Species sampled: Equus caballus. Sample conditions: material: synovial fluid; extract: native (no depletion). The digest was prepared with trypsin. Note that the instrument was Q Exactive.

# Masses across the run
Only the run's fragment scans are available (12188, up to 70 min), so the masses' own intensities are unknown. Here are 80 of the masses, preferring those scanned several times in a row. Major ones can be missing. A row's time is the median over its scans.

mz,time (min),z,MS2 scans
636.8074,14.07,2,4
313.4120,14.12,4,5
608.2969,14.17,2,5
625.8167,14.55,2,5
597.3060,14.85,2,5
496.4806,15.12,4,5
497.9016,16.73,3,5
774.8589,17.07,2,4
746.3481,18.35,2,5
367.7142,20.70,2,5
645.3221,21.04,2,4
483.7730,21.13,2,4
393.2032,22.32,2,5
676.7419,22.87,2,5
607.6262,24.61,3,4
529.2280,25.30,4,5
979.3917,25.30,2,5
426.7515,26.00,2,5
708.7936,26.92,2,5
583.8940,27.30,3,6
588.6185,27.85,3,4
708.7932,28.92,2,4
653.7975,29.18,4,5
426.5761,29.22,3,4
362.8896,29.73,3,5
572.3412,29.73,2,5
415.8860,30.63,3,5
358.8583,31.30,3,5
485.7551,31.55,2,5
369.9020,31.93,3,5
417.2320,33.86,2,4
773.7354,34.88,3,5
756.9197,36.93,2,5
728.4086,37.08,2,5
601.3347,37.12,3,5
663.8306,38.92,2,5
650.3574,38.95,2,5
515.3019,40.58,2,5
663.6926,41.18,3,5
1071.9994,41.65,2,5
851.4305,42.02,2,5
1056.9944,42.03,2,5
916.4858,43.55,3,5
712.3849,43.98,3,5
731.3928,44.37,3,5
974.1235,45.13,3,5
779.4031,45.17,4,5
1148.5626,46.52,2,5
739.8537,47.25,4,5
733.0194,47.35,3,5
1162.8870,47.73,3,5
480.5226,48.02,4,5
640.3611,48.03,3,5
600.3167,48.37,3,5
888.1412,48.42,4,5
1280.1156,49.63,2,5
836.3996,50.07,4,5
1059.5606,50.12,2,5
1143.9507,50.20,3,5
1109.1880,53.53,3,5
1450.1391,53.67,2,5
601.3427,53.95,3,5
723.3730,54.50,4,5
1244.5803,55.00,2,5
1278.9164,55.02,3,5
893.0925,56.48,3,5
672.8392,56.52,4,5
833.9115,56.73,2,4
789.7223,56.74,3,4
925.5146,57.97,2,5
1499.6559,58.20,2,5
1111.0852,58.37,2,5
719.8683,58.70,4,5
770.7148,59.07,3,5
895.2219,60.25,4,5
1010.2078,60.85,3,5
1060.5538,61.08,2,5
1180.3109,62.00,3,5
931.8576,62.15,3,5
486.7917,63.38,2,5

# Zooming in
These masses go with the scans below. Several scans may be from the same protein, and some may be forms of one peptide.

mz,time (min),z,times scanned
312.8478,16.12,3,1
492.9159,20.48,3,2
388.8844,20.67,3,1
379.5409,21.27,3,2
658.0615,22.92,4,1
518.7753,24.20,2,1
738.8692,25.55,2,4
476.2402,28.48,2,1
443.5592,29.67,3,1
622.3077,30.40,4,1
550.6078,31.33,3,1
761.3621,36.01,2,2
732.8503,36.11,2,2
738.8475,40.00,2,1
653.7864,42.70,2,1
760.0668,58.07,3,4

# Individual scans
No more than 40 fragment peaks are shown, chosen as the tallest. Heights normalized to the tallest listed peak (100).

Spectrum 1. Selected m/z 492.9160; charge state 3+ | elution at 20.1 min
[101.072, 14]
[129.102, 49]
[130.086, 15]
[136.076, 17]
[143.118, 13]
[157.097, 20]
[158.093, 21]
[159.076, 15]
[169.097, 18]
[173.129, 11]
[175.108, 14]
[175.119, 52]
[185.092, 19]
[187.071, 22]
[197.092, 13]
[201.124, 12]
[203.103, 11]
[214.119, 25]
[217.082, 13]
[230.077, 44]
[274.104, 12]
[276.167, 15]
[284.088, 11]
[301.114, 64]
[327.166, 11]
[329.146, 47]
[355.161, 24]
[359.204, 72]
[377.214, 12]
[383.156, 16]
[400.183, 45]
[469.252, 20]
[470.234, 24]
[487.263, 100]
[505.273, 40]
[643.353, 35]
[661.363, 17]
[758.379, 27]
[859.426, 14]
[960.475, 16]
Peak identities:
m/z 175.119: y1 +R
m/z 276.167: y2 +T
m/z 377.214: y3 +T
m/z 505.273: y4 +Q
m/z 661.363: y6 +GV
m/z 214.119: b2 +VN
m/z 329.146: b3 +D
m/z 400.183: b4 +A
m/z 158.093: y1-NH3
m/z 359.204: y3-H2O
m/z 487.263: y4-H2O
m/z 643.353: y6-H2O
m/z 758.379: y7-H2O
m/z 859.426: y8-H2O
m/z 960.475: y9-H2O
m/z 197.092: b2-NH3
m/z 383.156: b4-NH3
m/z 129.102: internal GV-CO
m/z 157.097: internal GV
m/z 159.076: internal DA-CO
m/z 173.129: internal VT-CO
m/z 175.108: internal TT-CO
m/z 185.092: internal TT-H2O
m/z 187.071: internal DA
m/z 201.124: internal VT
m/z 203.103: internal TT
m/z 217.082: internal TD
m/z 230.077: internal ND
m/z 274.104: internal TDG
m/z 301.114: internal NDA
m/z 101.072: immonium Q
Peptide matches:
1) VNDAVTTDGVQTTR (0.99)

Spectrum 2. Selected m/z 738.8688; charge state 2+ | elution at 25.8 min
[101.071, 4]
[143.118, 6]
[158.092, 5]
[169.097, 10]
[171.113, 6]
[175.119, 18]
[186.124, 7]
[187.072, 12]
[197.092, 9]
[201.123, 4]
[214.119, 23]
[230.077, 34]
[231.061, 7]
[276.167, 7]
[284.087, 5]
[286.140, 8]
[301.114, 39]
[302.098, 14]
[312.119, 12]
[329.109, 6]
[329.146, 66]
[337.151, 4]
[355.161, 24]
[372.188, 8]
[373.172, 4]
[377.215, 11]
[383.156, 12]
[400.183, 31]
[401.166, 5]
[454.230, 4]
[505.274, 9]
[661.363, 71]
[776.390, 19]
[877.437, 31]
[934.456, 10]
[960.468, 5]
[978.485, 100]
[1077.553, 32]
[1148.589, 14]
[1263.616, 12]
Same neutral mass as scan 1, at another charge, but 6 min later. Recurring here: scan 1's b2, b3, b4, y1, y2, y3, y4 and y6.
Peak identities:
m/z 175.119: y1 +R
m/z 276.167: y2 +T
m/z 377.215: y3 +T
m/z 505.274: y4 +Q
m/z 661.363: y6 +GV
m/z 776.390: y7 +D
m/z 877.437: y8 +T
m/z 978.485: y9 +T
m/z 1077.553: y10 +V
m/z 1148.589: y11 +A
m/z 1263.616: y12 +D
m/z 214.119: b2 +VN
m/z 329.146: b3 +D
m/z 400.183: b4 +A
m/z 158.092: y1-NH3
m/z 960.468: y9-H2O
m/z 197.092: b2-NH3
m/z 312.119: b3-NH3
m/z 383.156: b4-NH3
m/z 186.124: a2
m/z 372.188: a4
m/z 143.118: internal AV-CO
m/z 171.113: internal AV
m/z 187.072: internal DA
m/z 201.123: internal VT
m/z 230.077: internal ND
m/z 286.140: internal DAV
m/z 301.114: internal NDA
m/z 373.172: internal TDGV
m/z 101.071: immonium Q
Peptide matches:
1) VNDAVTTDGVQTTR (0.99)

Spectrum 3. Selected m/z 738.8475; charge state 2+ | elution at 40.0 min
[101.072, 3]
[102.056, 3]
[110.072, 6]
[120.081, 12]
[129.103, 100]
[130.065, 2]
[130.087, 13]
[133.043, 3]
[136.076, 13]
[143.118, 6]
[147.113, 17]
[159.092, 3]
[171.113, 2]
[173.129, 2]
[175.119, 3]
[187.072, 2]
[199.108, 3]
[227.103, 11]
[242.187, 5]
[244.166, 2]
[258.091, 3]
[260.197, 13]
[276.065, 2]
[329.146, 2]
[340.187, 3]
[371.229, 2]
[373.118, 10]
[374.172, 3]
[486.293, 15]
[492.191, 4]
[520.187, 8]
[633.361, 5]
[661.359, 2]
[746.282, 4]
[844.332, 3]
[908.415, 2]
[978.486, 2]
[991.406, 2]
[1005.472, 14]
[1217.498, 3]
Peak identities:
m/z 147.113: y1 +K
m/z 260.197: y2 +I
m/z 486.293: y4 +PE
m/z 633.361: y5 +F
m/z 908.415: y7 +C[Carbamidomethyl]D
m/z 1005.472: y8 +P
m/z 844.332: b7
m/z 991.406: b8 +F
m/z 1217.498: b10 +PE
m/z 129.103: y1-H2O
m/z 130.087: y1-NH3
m/z 242.187: y2-H2O
m/z 371.229: y3-H2O
m/z 340.187: internal PEI
m/z 373.118: internal PC[Carbamidomethyl]D
m/z 374.172: internal FPE
m/z 520.187: internal PC[Carbamidomethyl]DF
m/z 746.282: internal PC[Carbamidomethyl]DFPE
m/z 102.056: immonium E
m/z 120.081: immonium F
m/z 133.043: immonium C(cam)
Peptide matches:
1) C[Pyro-carbamidomethyl]SLKPC[Carbamidomethyl]DFPEIK (0.70)

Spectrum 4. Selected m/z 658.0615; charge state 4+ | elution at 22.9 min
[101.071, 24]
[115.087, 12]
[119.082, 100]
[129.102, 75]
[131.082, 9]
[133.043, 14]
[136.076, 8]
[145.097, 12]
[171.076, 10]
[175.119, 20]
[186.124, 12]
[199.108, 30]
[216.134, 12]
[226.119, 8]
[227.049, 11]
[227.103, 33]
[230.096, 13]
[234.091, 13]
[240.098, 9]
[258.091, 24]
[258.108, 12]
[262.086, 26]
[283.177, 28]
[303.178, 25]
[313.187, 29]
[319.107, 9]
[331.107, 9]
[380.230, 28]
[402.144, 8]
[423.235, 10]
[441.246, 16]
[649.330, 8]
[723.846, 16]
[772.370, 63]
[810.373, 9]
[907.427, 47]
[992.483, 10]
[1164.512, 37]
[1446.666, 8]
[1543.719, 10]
Peak identities:
m/z 175.119: y1 +R
m/z 303.178: y2 +Q
m/z 810.373: y7
m/z 907.427: y8 +P
m/z 1164.512: y10 +PC[Carbamidomethyl]
m/z 723.846: y13++ +PGK
m/z 1543.719: y14 +P
m/z 772.370: y14++
m/z 992.483: y18++
m/z 262.086: b2 +TC[Carbamidomethyl]
m/z 331.107: b3-H2O
m/z 402.144: b4-H2O
m/z 234.091: a2
m/z 283.177: internal PGK
m/z 313.187: internal PSK
m/z 319.107: internal C[Carbamidomethyl]SA
m/z 380.230: internal PPGK
m/z 441.246: internal PSKQ
m/z 101.071: immonium Q
m/z 133.043: immonium C(cam)
m/z 136.076: immonium Y
Peptide matches:
1) TC[Carbamidomethyl]SAPEPSKQPPGKPC[Carbamidomethyl]PGSAYEQR (0.90)

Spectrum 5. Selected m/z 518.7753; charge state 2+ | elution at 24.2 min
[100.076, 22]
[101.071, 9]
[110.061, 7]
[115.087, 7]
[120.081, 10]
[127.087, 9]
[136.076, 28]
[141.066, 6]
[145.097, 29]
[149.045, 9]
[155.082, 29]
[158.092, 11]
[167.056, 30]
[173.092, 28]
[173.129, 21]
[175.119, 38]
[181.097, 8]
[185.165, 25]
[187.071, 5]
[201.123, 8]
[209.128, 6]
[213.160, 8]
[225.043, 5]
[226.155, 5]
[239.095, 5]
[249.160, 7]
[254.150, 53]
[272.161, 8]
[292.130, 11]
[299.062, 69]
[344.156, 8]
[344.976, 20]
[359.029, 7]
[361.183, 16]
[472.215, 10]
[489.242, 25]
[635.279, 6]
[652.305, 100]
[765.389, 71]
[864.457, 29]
Peak identities:
m/z 175.119: y1 +R
m/z 361.183: y3 +GE
m/z 489.242: y4 +Q
m/z 652.305: y5 +Y
m/z 765.389: y6 +I
m/z 864.457: y7 +V
m/z 173.092: b2 +AT
m/z 272.161: b3 +V
m/z 158.092: y1-NH3
m/z 344.156: y3-NH3
m/z 472.215: y4-NH3
m/z 635.279: y5-NH3
m/z 155.082: b2-H2O
m/z 254.150: b3-H2O
m/z 145.097: a2
m/z 173.129: internal TV-CO
m/z 185.165: internal VI-CO
m/z 187.071: internal GE
m/z 201.123: internal TV
m/z 213.160: internal VI
m/z 292.130: internal YQ
m/z 101.071: immonium Q
m/z 136.076: immonium Y
Peptide matches:
1) ATVIYQGER (0.99)

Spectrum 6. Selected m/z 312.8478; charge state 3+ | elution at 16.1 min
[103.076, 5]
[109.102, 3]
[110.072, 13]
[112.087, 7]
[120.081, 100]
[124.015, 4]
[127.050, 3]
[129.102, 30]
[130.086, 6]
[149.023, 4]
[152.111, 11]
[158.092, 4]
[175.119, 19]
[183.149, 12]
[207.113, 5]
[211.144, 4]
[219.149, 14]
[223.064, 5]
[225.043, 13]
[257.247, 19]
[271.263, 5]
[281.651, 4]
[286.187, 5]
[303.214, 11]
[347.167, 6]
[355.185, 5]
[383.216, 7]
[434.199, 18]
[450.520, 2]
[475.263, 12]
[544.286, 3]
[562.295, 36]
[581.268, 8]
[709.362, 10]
Peak identities:
m/z 303.214: y2 +RK
m/z 152.111: y2++
m/z 475.263: y4 +GD
m/z 562.295: y5 +S
m/z 281.651: y5++
m/z 709.362: y6 +F
m/z 355.185: y6++
m/z 129.102: y1-H2O
m/z 130.086: y1-NH3
m/z 286.187: y2-NH3
m/z 544.286: y5-H2O
m/z 211.144: b2-NH3
m/z 112.087: immonium R-NH3
m/z 120.081: immonium F
Peptide matches:
1) KVFSGDRK (0.99)

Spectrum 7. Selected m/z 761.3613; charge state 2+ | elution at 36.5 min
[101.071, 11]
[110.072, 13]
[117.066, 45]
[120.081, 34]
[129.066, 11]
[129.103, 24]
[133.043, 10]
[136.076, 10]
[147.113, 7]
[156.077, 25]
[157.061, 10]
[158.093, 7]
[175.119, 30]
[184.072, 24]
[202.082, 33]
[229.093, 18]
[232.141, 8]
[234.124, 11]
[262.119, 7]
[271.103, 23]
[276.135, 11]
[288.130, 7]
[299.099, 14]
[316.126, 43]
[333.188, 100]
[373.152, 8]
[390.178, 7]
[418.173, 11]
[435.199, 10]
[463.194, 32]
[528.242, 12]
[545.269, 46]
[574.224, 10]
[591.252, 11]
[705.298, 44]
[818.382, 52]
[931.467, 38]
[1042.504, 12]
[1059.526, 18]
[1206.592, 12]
Peak identities:
m/z 175.119: y1 +R
m/z 333.188: y3 +GT
m/z 545.269: y5 +PD
m/z 705.298: y6 +C[Carbamidomethyl]
m/z 818.382: y7 +L
m/z 931.467: y8 +L
m/z 1059.526: y9 +Q
m/z 1206.592: y10 +F
m/z 202.082: b2 +[Carbamidomethyl]-SG
m/z 316.126: b3 +N
m/z 463.194: b4 +F
m/z 591.252: b5 +Q
m/z 158.093: y1-NH3
m/z 528.242: y5-NH3
m/z 1042.504: y9-NH3
m/z 184.072: b2-H2O
m/z 299.099: b3-NH3
m/z 574.224: b5-NH3
m/z 117.066: a1
m/z 288.130: a3
m/z 435.199: a4
m/z 234.124: internal NF-CO
m/z 262.119: internal NF
m/z 276.135: internal FQ
m/z 390.178: internal NFQ
m/z 101.071: immonium Q
m/z 120.081: immonium F
m/z 133.043: immonium C(cam)
Peptide matches:
1) [Carbamidomethyl]-SGNFQLLC[Carbamidomethyl]PDGTR (0.70)

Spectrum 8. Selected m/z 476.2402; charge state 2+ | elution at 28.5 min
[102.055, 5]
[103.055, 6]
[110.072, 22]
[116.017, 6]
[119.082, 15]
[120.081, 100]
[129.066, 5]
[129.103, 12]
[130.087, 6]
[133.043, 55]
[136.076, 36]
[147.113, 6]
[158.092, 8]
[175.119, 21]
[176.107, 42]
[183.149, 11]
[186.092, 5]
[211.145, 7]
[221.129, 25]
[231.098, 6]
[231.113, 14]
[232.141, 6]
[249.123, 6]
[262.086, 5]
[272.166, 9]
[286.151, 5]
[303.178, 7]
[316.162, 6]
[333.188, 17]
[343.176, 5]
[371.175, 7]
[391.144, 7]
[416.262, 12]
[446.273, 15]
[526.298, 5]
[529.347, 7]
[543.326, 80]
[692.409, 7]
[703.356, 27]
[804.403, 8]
Peak identities:
m/z 175.119: y1 +R
m/z 232.141: y2 +G
m/z 333.188: y3 +T
m/z 446.273: y4 +L
m/z 543.326: y5 +P
m/z 272.166: y5++
m/z 703.356: y6 +C[Carbamidomethyl]
m/z 804.403: y7 +T
m/z 249.123: b2 +FT
m/z 158.092: y1-NH3
m/z 316.162: y3-NH3
m/z 526.298: y5-NH3
m/z 343.176: y6-H2O++
m/z 231.113: b2-H2O
m/z 391.144: b3-H2O
m/z 221.129: a2
m/z 183.149: internal PL-CO
m/z 211.145: internal PL
m/z 262.086: internal TC[Carbamidomethyl]
m/z 371.175: internal C[Carbamidomethyl]PL
m/z 120.081: immonium F
m/z 133.043: immonium C(cam)
Peptide matches:
1) FTC[Carbamidomethyl]PLTGR (0.99)

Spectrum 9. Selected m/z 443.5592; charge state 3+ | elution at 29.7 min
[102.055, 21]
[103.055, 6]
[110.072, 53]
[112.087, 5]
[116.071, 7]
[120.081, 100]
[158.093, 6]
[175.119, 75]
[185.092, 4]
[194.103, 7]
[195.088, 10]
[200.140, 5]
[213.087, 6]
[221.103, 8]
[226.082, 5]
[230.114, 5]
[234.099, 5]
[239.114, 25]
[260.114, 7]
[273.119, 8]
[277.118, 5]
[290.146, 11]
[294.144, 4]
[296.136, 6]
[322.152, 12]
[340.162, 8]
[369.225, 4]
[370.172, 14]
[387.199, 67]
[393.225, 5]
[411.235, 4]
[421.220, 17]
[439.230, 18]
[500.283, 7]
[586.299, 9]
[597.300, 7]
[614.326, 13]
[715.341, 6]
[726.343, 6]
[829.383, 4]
Peak identities:
m/z 175.119: y1 +R
m/z 290.146: y2 +D
m/z 387.199: y3 +P
m/z 194.103: y3++
m/z 500.283: y4 +L
m/z 614.326: y5 +N
m/z 239.114: b2 +HT
m/z 340.162: b3 +T
m/z 439.230: b4 +V
m/z 586.299: b5 +F
m/z 715.341: b6 +E
m/z 829.383: b7 +N
m/z 158.093: y1-NH3
m/z 273.119: y2-NH3
m/z 370.172: y3-NH3
m/z 597.300: y5-NH3
m/z 726.343: y6-NH3
m/z 221.103: b2-H2O
m/z 322.152: b3-H2O
m/z 421.220: b4-H2O
m/z 411.235: a4
m/z 185.092: internal PD-CO
m/z 213.087: internal PD
m/z 277.118: internal FE
m/z 102.055: immonium E
m/z 110.072: immonium H
m/z 112.087: immonium R-NH3
m/z 120.081: immonium F
Peptide matches:
1) HTTVFENLPDR (0.99)

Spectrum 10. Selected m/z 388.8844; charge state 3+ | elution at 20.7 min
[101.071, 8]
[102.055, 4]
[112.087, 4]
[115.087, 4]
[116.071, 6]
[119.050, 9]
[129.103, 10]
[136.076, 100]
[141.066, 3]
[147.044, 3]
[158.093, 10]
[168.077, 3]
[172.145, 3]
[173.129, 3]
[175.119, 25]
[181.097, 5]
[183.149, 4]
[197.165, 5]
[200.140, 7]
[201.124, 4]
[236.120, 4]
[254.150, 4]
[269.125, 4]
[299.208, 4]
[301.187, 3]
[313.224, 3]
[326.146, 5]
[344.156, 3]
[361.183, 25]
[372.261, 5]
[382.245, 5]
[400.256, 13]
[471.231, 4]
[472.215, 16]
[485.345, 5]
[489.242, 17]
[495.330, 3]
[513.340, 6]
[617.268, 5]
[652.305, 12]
Compared with scan 5, this peptide measures about 128.10 Da heavier. Shared peaks include that scan's y1, y3, y4 and y5. Shifted by that mass: that scan's b2 to 301.187 (b3 here), b3 to 400.256 (b4 here).
Peak identities:
m/z 175.119: y1 +R
m/z 361.183: y3 +GE
m/z 181.097: y3++
m/z 489.242: y4 +Q
m/z 652.305: y5 +Y
m/z 200.140: b2 +KA
m/z 301.187: b3 +T
m/z 400.256: b4 +V
m/z 513.340: b5 +I
m/z 158.093: y1-NH3
m/z 344.156: y3-NH3
m/z 471.231: y4-H2O
m/z 472.215: y4-NH3
m/z 236.120: y4-H2O++
m/z 382.245: b4-H2O
m/z 495.330: b5-H2O
m/z 172.145: a2
m/z 372.261: a4
m/z 485.345: a5
m/z 173.129: internal TV-CO
m/z 201.124: internal TV
m/z 101.071: immonium Q
m/z 102.055: immonium E
m/z 112.087: immonium R-NH3
m/z 136.076: immonium Y
Peptide matches:
1) KATVIYQGER (0.99)

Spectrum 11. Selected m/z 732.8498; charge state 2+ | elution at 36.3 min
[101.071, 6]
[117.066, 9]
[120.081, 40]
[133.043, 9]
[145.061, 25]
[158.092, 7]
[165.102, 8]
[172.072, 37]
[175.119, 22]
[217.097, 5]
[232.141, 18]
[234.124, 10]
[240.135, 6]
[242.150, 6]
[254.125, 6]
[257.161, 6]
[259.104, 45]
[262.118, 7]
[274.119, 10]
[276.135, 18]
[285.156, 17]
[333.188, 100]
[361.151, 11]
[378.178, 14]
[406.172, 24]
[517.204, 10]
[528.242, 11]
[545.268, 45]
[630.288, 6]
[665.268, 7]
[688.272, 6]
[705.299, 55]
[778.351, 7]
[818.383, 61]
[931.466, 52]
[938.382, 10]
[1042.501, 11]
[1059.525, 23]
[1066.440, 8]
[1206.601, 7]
Peak identities:
m/z 175.119: y1 +R
m/z 333.188: y3 +GT
m/z 545.268: y5 +PD
m/z 705.299: y6 +C[Carbamidomethyl]
m/z 818.383: y7 +L
m/z 931.466: y8 +L
m/z 1059.525: y9 +Q
m/z 1206.601: y10 +F
m/z 145.061: b2 +SG
m/z 259.104: b3 +N
m/z 406.172: b4 +F
m/z 158.092: y1-NH3
m/z 528.242: y5-NH3
m/z 688.272: y6-NH3
m/z 1042.501: y9-NH3
m/z 517.204: b5-NH3
m/z 630.288: b6-NH3
m/z 117.066: a2
m/z 378.178: a4
m/z 172.072: internal GN
m/z 234.124: internal NF-CO
m/z 242.150: internal QL
m/z 262.118: internal NF
m/z 276.135: internal FQ
m/z 101.071: immonium Q
m/z 120.081: immonium F
m/z 133.043: immonium C(cam)
Peptide matches:
1) SGNFQLLC[Carbamidomethyl]PDGTR (0.99)

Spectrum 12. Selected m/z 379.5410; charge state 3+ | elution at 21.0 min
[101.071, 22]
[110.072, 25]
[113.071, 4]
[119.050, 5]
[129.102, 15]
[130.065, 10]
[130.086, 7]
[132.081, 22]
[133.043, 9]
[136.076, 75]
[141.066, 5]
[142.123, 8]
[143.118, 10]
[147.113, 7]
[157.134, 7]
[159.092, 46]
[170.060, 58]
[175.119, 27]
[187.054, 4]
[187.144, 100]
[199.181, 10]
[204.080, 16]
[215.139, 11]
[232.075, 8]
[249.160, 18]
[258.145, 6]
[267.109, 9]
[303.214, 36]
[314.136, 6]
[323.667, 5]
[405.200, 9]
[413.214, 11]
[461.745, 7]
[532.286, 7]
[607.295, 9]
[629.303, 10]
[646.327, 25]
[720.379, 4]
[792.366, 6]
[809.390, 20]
Peak identities:
m/z 175.119: y1 +R
m/z 303.214: y2 +K
m/z 646.327: y5 +GD[Carbamidomethyl]N
m/z 323.667: y5++
m/z 809.390: y6 +Y
m/z 405.200: y6++
m/z 461.745: y7++ +I
m/z 215.139: b2 +TL
m/z 629.303: y5-NH3
m/z 792.366: y6-NH3
m/z 187.144: a2
m/z 136.076: immonium Y
Peptide matches:
1) TLIYGD[Carbamidomethyl]NKR (0.45)
2) TLIYGDNK[Carbamidomethyl]R (0.10)

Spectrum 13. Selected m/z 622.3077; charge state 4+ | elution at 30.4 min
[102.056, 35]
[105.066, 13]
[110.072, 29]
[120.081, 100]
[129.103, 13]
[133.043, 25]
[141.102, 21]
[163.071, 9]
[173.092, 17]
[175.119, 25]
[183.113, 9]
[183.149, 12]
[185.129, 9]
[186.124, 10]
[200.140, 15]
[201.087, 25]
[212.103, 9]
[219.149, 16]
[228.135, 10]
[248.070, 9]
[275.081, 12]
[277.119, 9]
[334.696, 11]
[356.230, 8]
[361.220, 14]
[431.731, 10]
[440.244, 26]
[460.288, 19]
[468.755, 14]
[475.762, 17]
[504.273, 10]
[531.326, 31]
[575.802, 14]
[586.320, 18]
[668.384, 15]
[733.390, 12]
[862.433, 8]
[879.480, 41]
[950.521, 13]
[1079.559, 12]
Peak identities:
m/z 175.119: y1 +R
m/z 361.220: y3 +VS
m/z 460.288: y4 +V
m/z 531.326: y5 +A
m/z 668.384: y6 +H
m/z 334.696: y6++
m/z 879.480: y8 +PN
m/z 440.244: y8++
m/z 950.521: y9 +A
m/z 475.762: y9++
m/z 1079.559: y10 +E
m/z 575.802: y11++ +A
m/z 186.124: b1 +[Carbamidomethyl]-K
m/z 356.230: b3 +AV
m/z 586.320: b5 +TE
m/z 733.390: b6 +F
m/z 862.433: b7 +E
m/z 431.731: y8-NH3++
m/z 120.081: b2-H2O++
m/z 173.092: internal AE-CO
m/z 185.129: internal LA
m/z 200.140: internal NL-CO
m/z 201.087: internal AE
m/z 212.103: internal PN
m/z 228.135: internal NL
m/z 248.070: internal SC[Carbamidomethyl]
m/z 275.081: internal C[Carbamidomethyl]N
m/z 277.119: internal EF
m/z 102.056: immonium E
m/z 110.072: immonium H
m/z 133.043: immonium C(cam)
Peptide matches:
1) [Carbamidomethyl]-KAVTEFESC[Carbamidomethyl]NLAEAPNHAVVSR (0.50)
2) K[Carbamidomethyl]AVTEFESC[Carbamidomethyl]NLAEAPNHAVVSR (0.05)
3) KAVTE[Carbamidomethyl]FESC[Carbamidomethyl]NLAEAPNHAVVSR (0.05)

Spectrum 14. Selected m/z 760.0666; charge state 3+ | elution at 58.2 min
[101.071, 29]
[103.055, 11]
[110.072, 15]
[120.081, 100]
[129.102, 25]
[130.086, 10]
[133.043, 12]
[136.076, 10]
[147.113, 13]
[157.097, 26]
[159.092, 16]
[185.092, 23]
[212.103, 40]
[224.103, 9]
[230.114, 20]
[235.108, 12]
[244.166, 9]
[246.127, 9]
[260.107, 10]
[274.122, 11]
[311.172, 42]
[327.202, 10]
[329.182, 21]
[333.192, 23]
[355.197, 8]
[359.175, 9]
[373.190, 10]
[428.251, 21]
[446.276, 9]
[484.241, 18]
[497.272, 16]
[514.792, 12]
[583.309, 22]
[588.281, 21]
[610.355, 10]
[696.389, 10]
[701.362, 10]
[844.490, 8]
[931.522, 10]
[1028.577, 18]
Peak identities:
m/z 147.113: y1 +K
m/z 333.192: y2 +W
m/z 446.276: y3 +I
m/z 844.490: y7
m/z 931.522: y8 +S
m/z 1028.577: y9 +P
m/z 514.792: y9++
m/z 230.114: b2 +[Carbamidomethyl]-AT
m/z 329.182: b3 +V
m/z 428.251: b4 +V
m/z 588.281: b5 +C[Carbamidomethyl]
m/z 701.362: b6 +L
m/z 129.102: y1-H2O
m/z 130.086: y1-NH3
m/z 212.103: b2-H2O
m/z 311.172: b3-H2O
m/z 101.071: a1
m/z 157.097: internal SP-CO
m/z 185.092: internal SP
m/z 235.108: internal FS
m/z 246.127: internal C[Carbamidomethyl]L-CO
m/z 260.107: internal VC[Carbamidomethyl]
m/z 274.122: internal C[Carbamidomethyl]L
m/z 355.197: internal PSGL
m/z 359.175: internal VVC[Carbamidomethyl]
m/z 373.190: internal VC[Carbamidomethyl]L
m/z 484.241: internal PSGLE
m/z 583.309: internal PSGLEV
m/z 120.081: immonium F
m/z 133.043: immonium C(cam)
m/z 159.092: immonium W
Peptide matches:
1) [Carbamidomethyl]-ATVVC[Carbamidomethyl]LISDFSPSGLEVIWK (0.75)

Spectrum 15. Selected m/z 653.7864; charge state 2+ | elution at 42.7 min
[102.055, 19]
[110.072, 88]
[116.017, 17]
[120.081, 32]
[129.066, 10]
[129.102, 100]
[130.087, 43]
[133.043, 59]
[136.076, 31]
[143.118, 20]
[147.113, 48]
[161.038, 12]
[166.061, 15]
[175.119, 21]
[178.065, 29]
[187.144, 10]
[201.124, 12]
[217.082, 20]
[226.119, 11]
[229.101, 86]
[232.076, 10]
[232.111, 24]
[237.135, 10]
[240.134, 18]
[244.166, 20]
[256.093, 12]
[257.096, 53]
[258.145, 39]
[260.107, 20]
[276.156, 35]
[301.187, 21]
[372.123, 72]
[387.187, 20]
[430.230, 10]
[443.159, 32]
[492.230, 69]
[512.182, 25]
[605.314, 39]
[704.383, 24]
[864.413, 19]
Peak identities:
m/z 147.113: y1 +K
m/z 276.156: y2 +E
m/z 492.230: y4 +SE
m/z 605.314: y5 +I
m/z 704.383: y6 +V
m/z 864.413: y7 +C[Carbamidomethyl]
m/z 257.096: b2 +C[Pyro-carbamidomethyl]L
m/z 372.123: b3 +D
m/z 443.159: b4 +A
m/z 129.102: y1-H2O
m/z 130.087: y1-NH3
m/z 258.145: y2-H2O
m/z 387.187: y3-H2O
m/z 116.017: a1
m/z 229.101: a2
m/z 201.124: internal IS
m/z 217.082: internal SE
m/z 232.076: internal AC[Carbamidomethyl]
m/z 232.111: internal C[Carbamidomethyl]V-CO
m/z 260.107: internal C[Carbamidomethyl]V
m/z 102.055: immonium E
m/z 133.043: immonium C(cam)
Peptide matches:
1) C[Pyro-carbamidomethyl]LDAC[Carbamidomethyl]VISEEK (0.75)

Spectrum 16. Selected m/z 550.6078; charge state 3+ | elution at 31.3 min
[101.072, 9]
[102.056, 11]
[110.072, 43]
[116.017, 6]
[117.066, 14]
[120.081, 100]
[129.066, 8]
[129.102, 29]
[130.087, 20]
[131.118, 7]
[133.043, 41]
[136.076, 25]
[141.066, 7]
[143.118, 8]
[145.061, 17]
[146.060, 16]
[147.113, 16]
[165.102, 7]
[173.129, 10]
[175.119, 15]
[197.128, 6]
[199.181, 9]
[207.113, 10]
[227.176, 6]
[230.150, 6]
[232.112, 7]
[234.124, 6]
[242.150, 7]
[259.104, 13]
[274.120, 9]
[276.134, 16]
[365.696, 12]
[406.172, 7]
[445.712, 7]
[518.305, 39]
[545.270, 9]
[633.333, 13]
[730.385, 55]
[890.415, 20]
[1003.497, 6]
Peak identities: nothing assigned
Peptide matches: unidentified

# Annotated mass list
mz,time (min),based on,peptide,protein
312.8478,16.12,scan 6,KVFSGDRK,Complement component C7 (A0A9L0TLN0)
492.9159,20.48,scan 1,VNDAVTTDGVQTTR,IGL
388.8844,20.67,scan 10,KATVIYQGER,APOH
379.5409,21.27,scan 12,TLIYGD[Carbamidomethyl]NKR (only a guess),"IGL (or a close relative), if the peptide is right"
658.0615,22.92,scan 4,TC[Carbamidomethyl]SAPEPSKQPPGKPC[Carbamidomethyl]PGSAYEQR,CFP
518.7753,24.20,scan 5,ATVIYQGER,APOH
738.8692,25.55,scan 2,VNDAVTTDGVQTTR,IGL
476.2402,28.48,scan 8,FTC[Carbamidomethyl]PLTGR,APOH
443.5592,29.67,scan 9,HTTVFENLPDR,Transferrin (F6PKE1)
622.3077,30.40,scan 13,[Carbamidomethyl]-KAVTEFESC[Carbamidomethyl]NLAEAPNHAVVSR (uncertain),"Transferrin (O97973), if the peptide is right"
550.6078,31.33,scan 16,not assigned,-
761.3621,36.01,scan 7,[Carbamidomethyl]-SGNFQLLC[Carbamidomethyl]PDGTR (uncertain),"Transferrin (O97973), if the peptide is right"
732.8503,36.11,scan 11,SGNFQLLC[Carbamidomethyl]PDGTR,Transferrin (O97973)
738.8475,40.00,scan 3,C[Pyro-carbamidomethyl]SLKPC[Carbamidomethyl]DFPEIK (uncertain),"CFH, if the peptide is right"
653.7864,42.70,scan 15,C[Pyro-carbamidomethyl]LDAC[Carbamidomethyl]VISEEK (uncertain),"CFH, if the peptide is right"
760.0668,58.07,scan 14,[Carbamidomethyl]-ATVVC[Carbamidomethyl]LISDFSPSGLEVIWK (uncertain),"IGL, if the peptide is right"

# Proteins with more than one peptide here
- Scans 5, 8 and 10: 3 peptides of Beta-2-glycoprotein 1 (APOH, F6Z041). These scans cover residues 64-71 and 270-279 of its 345 residues.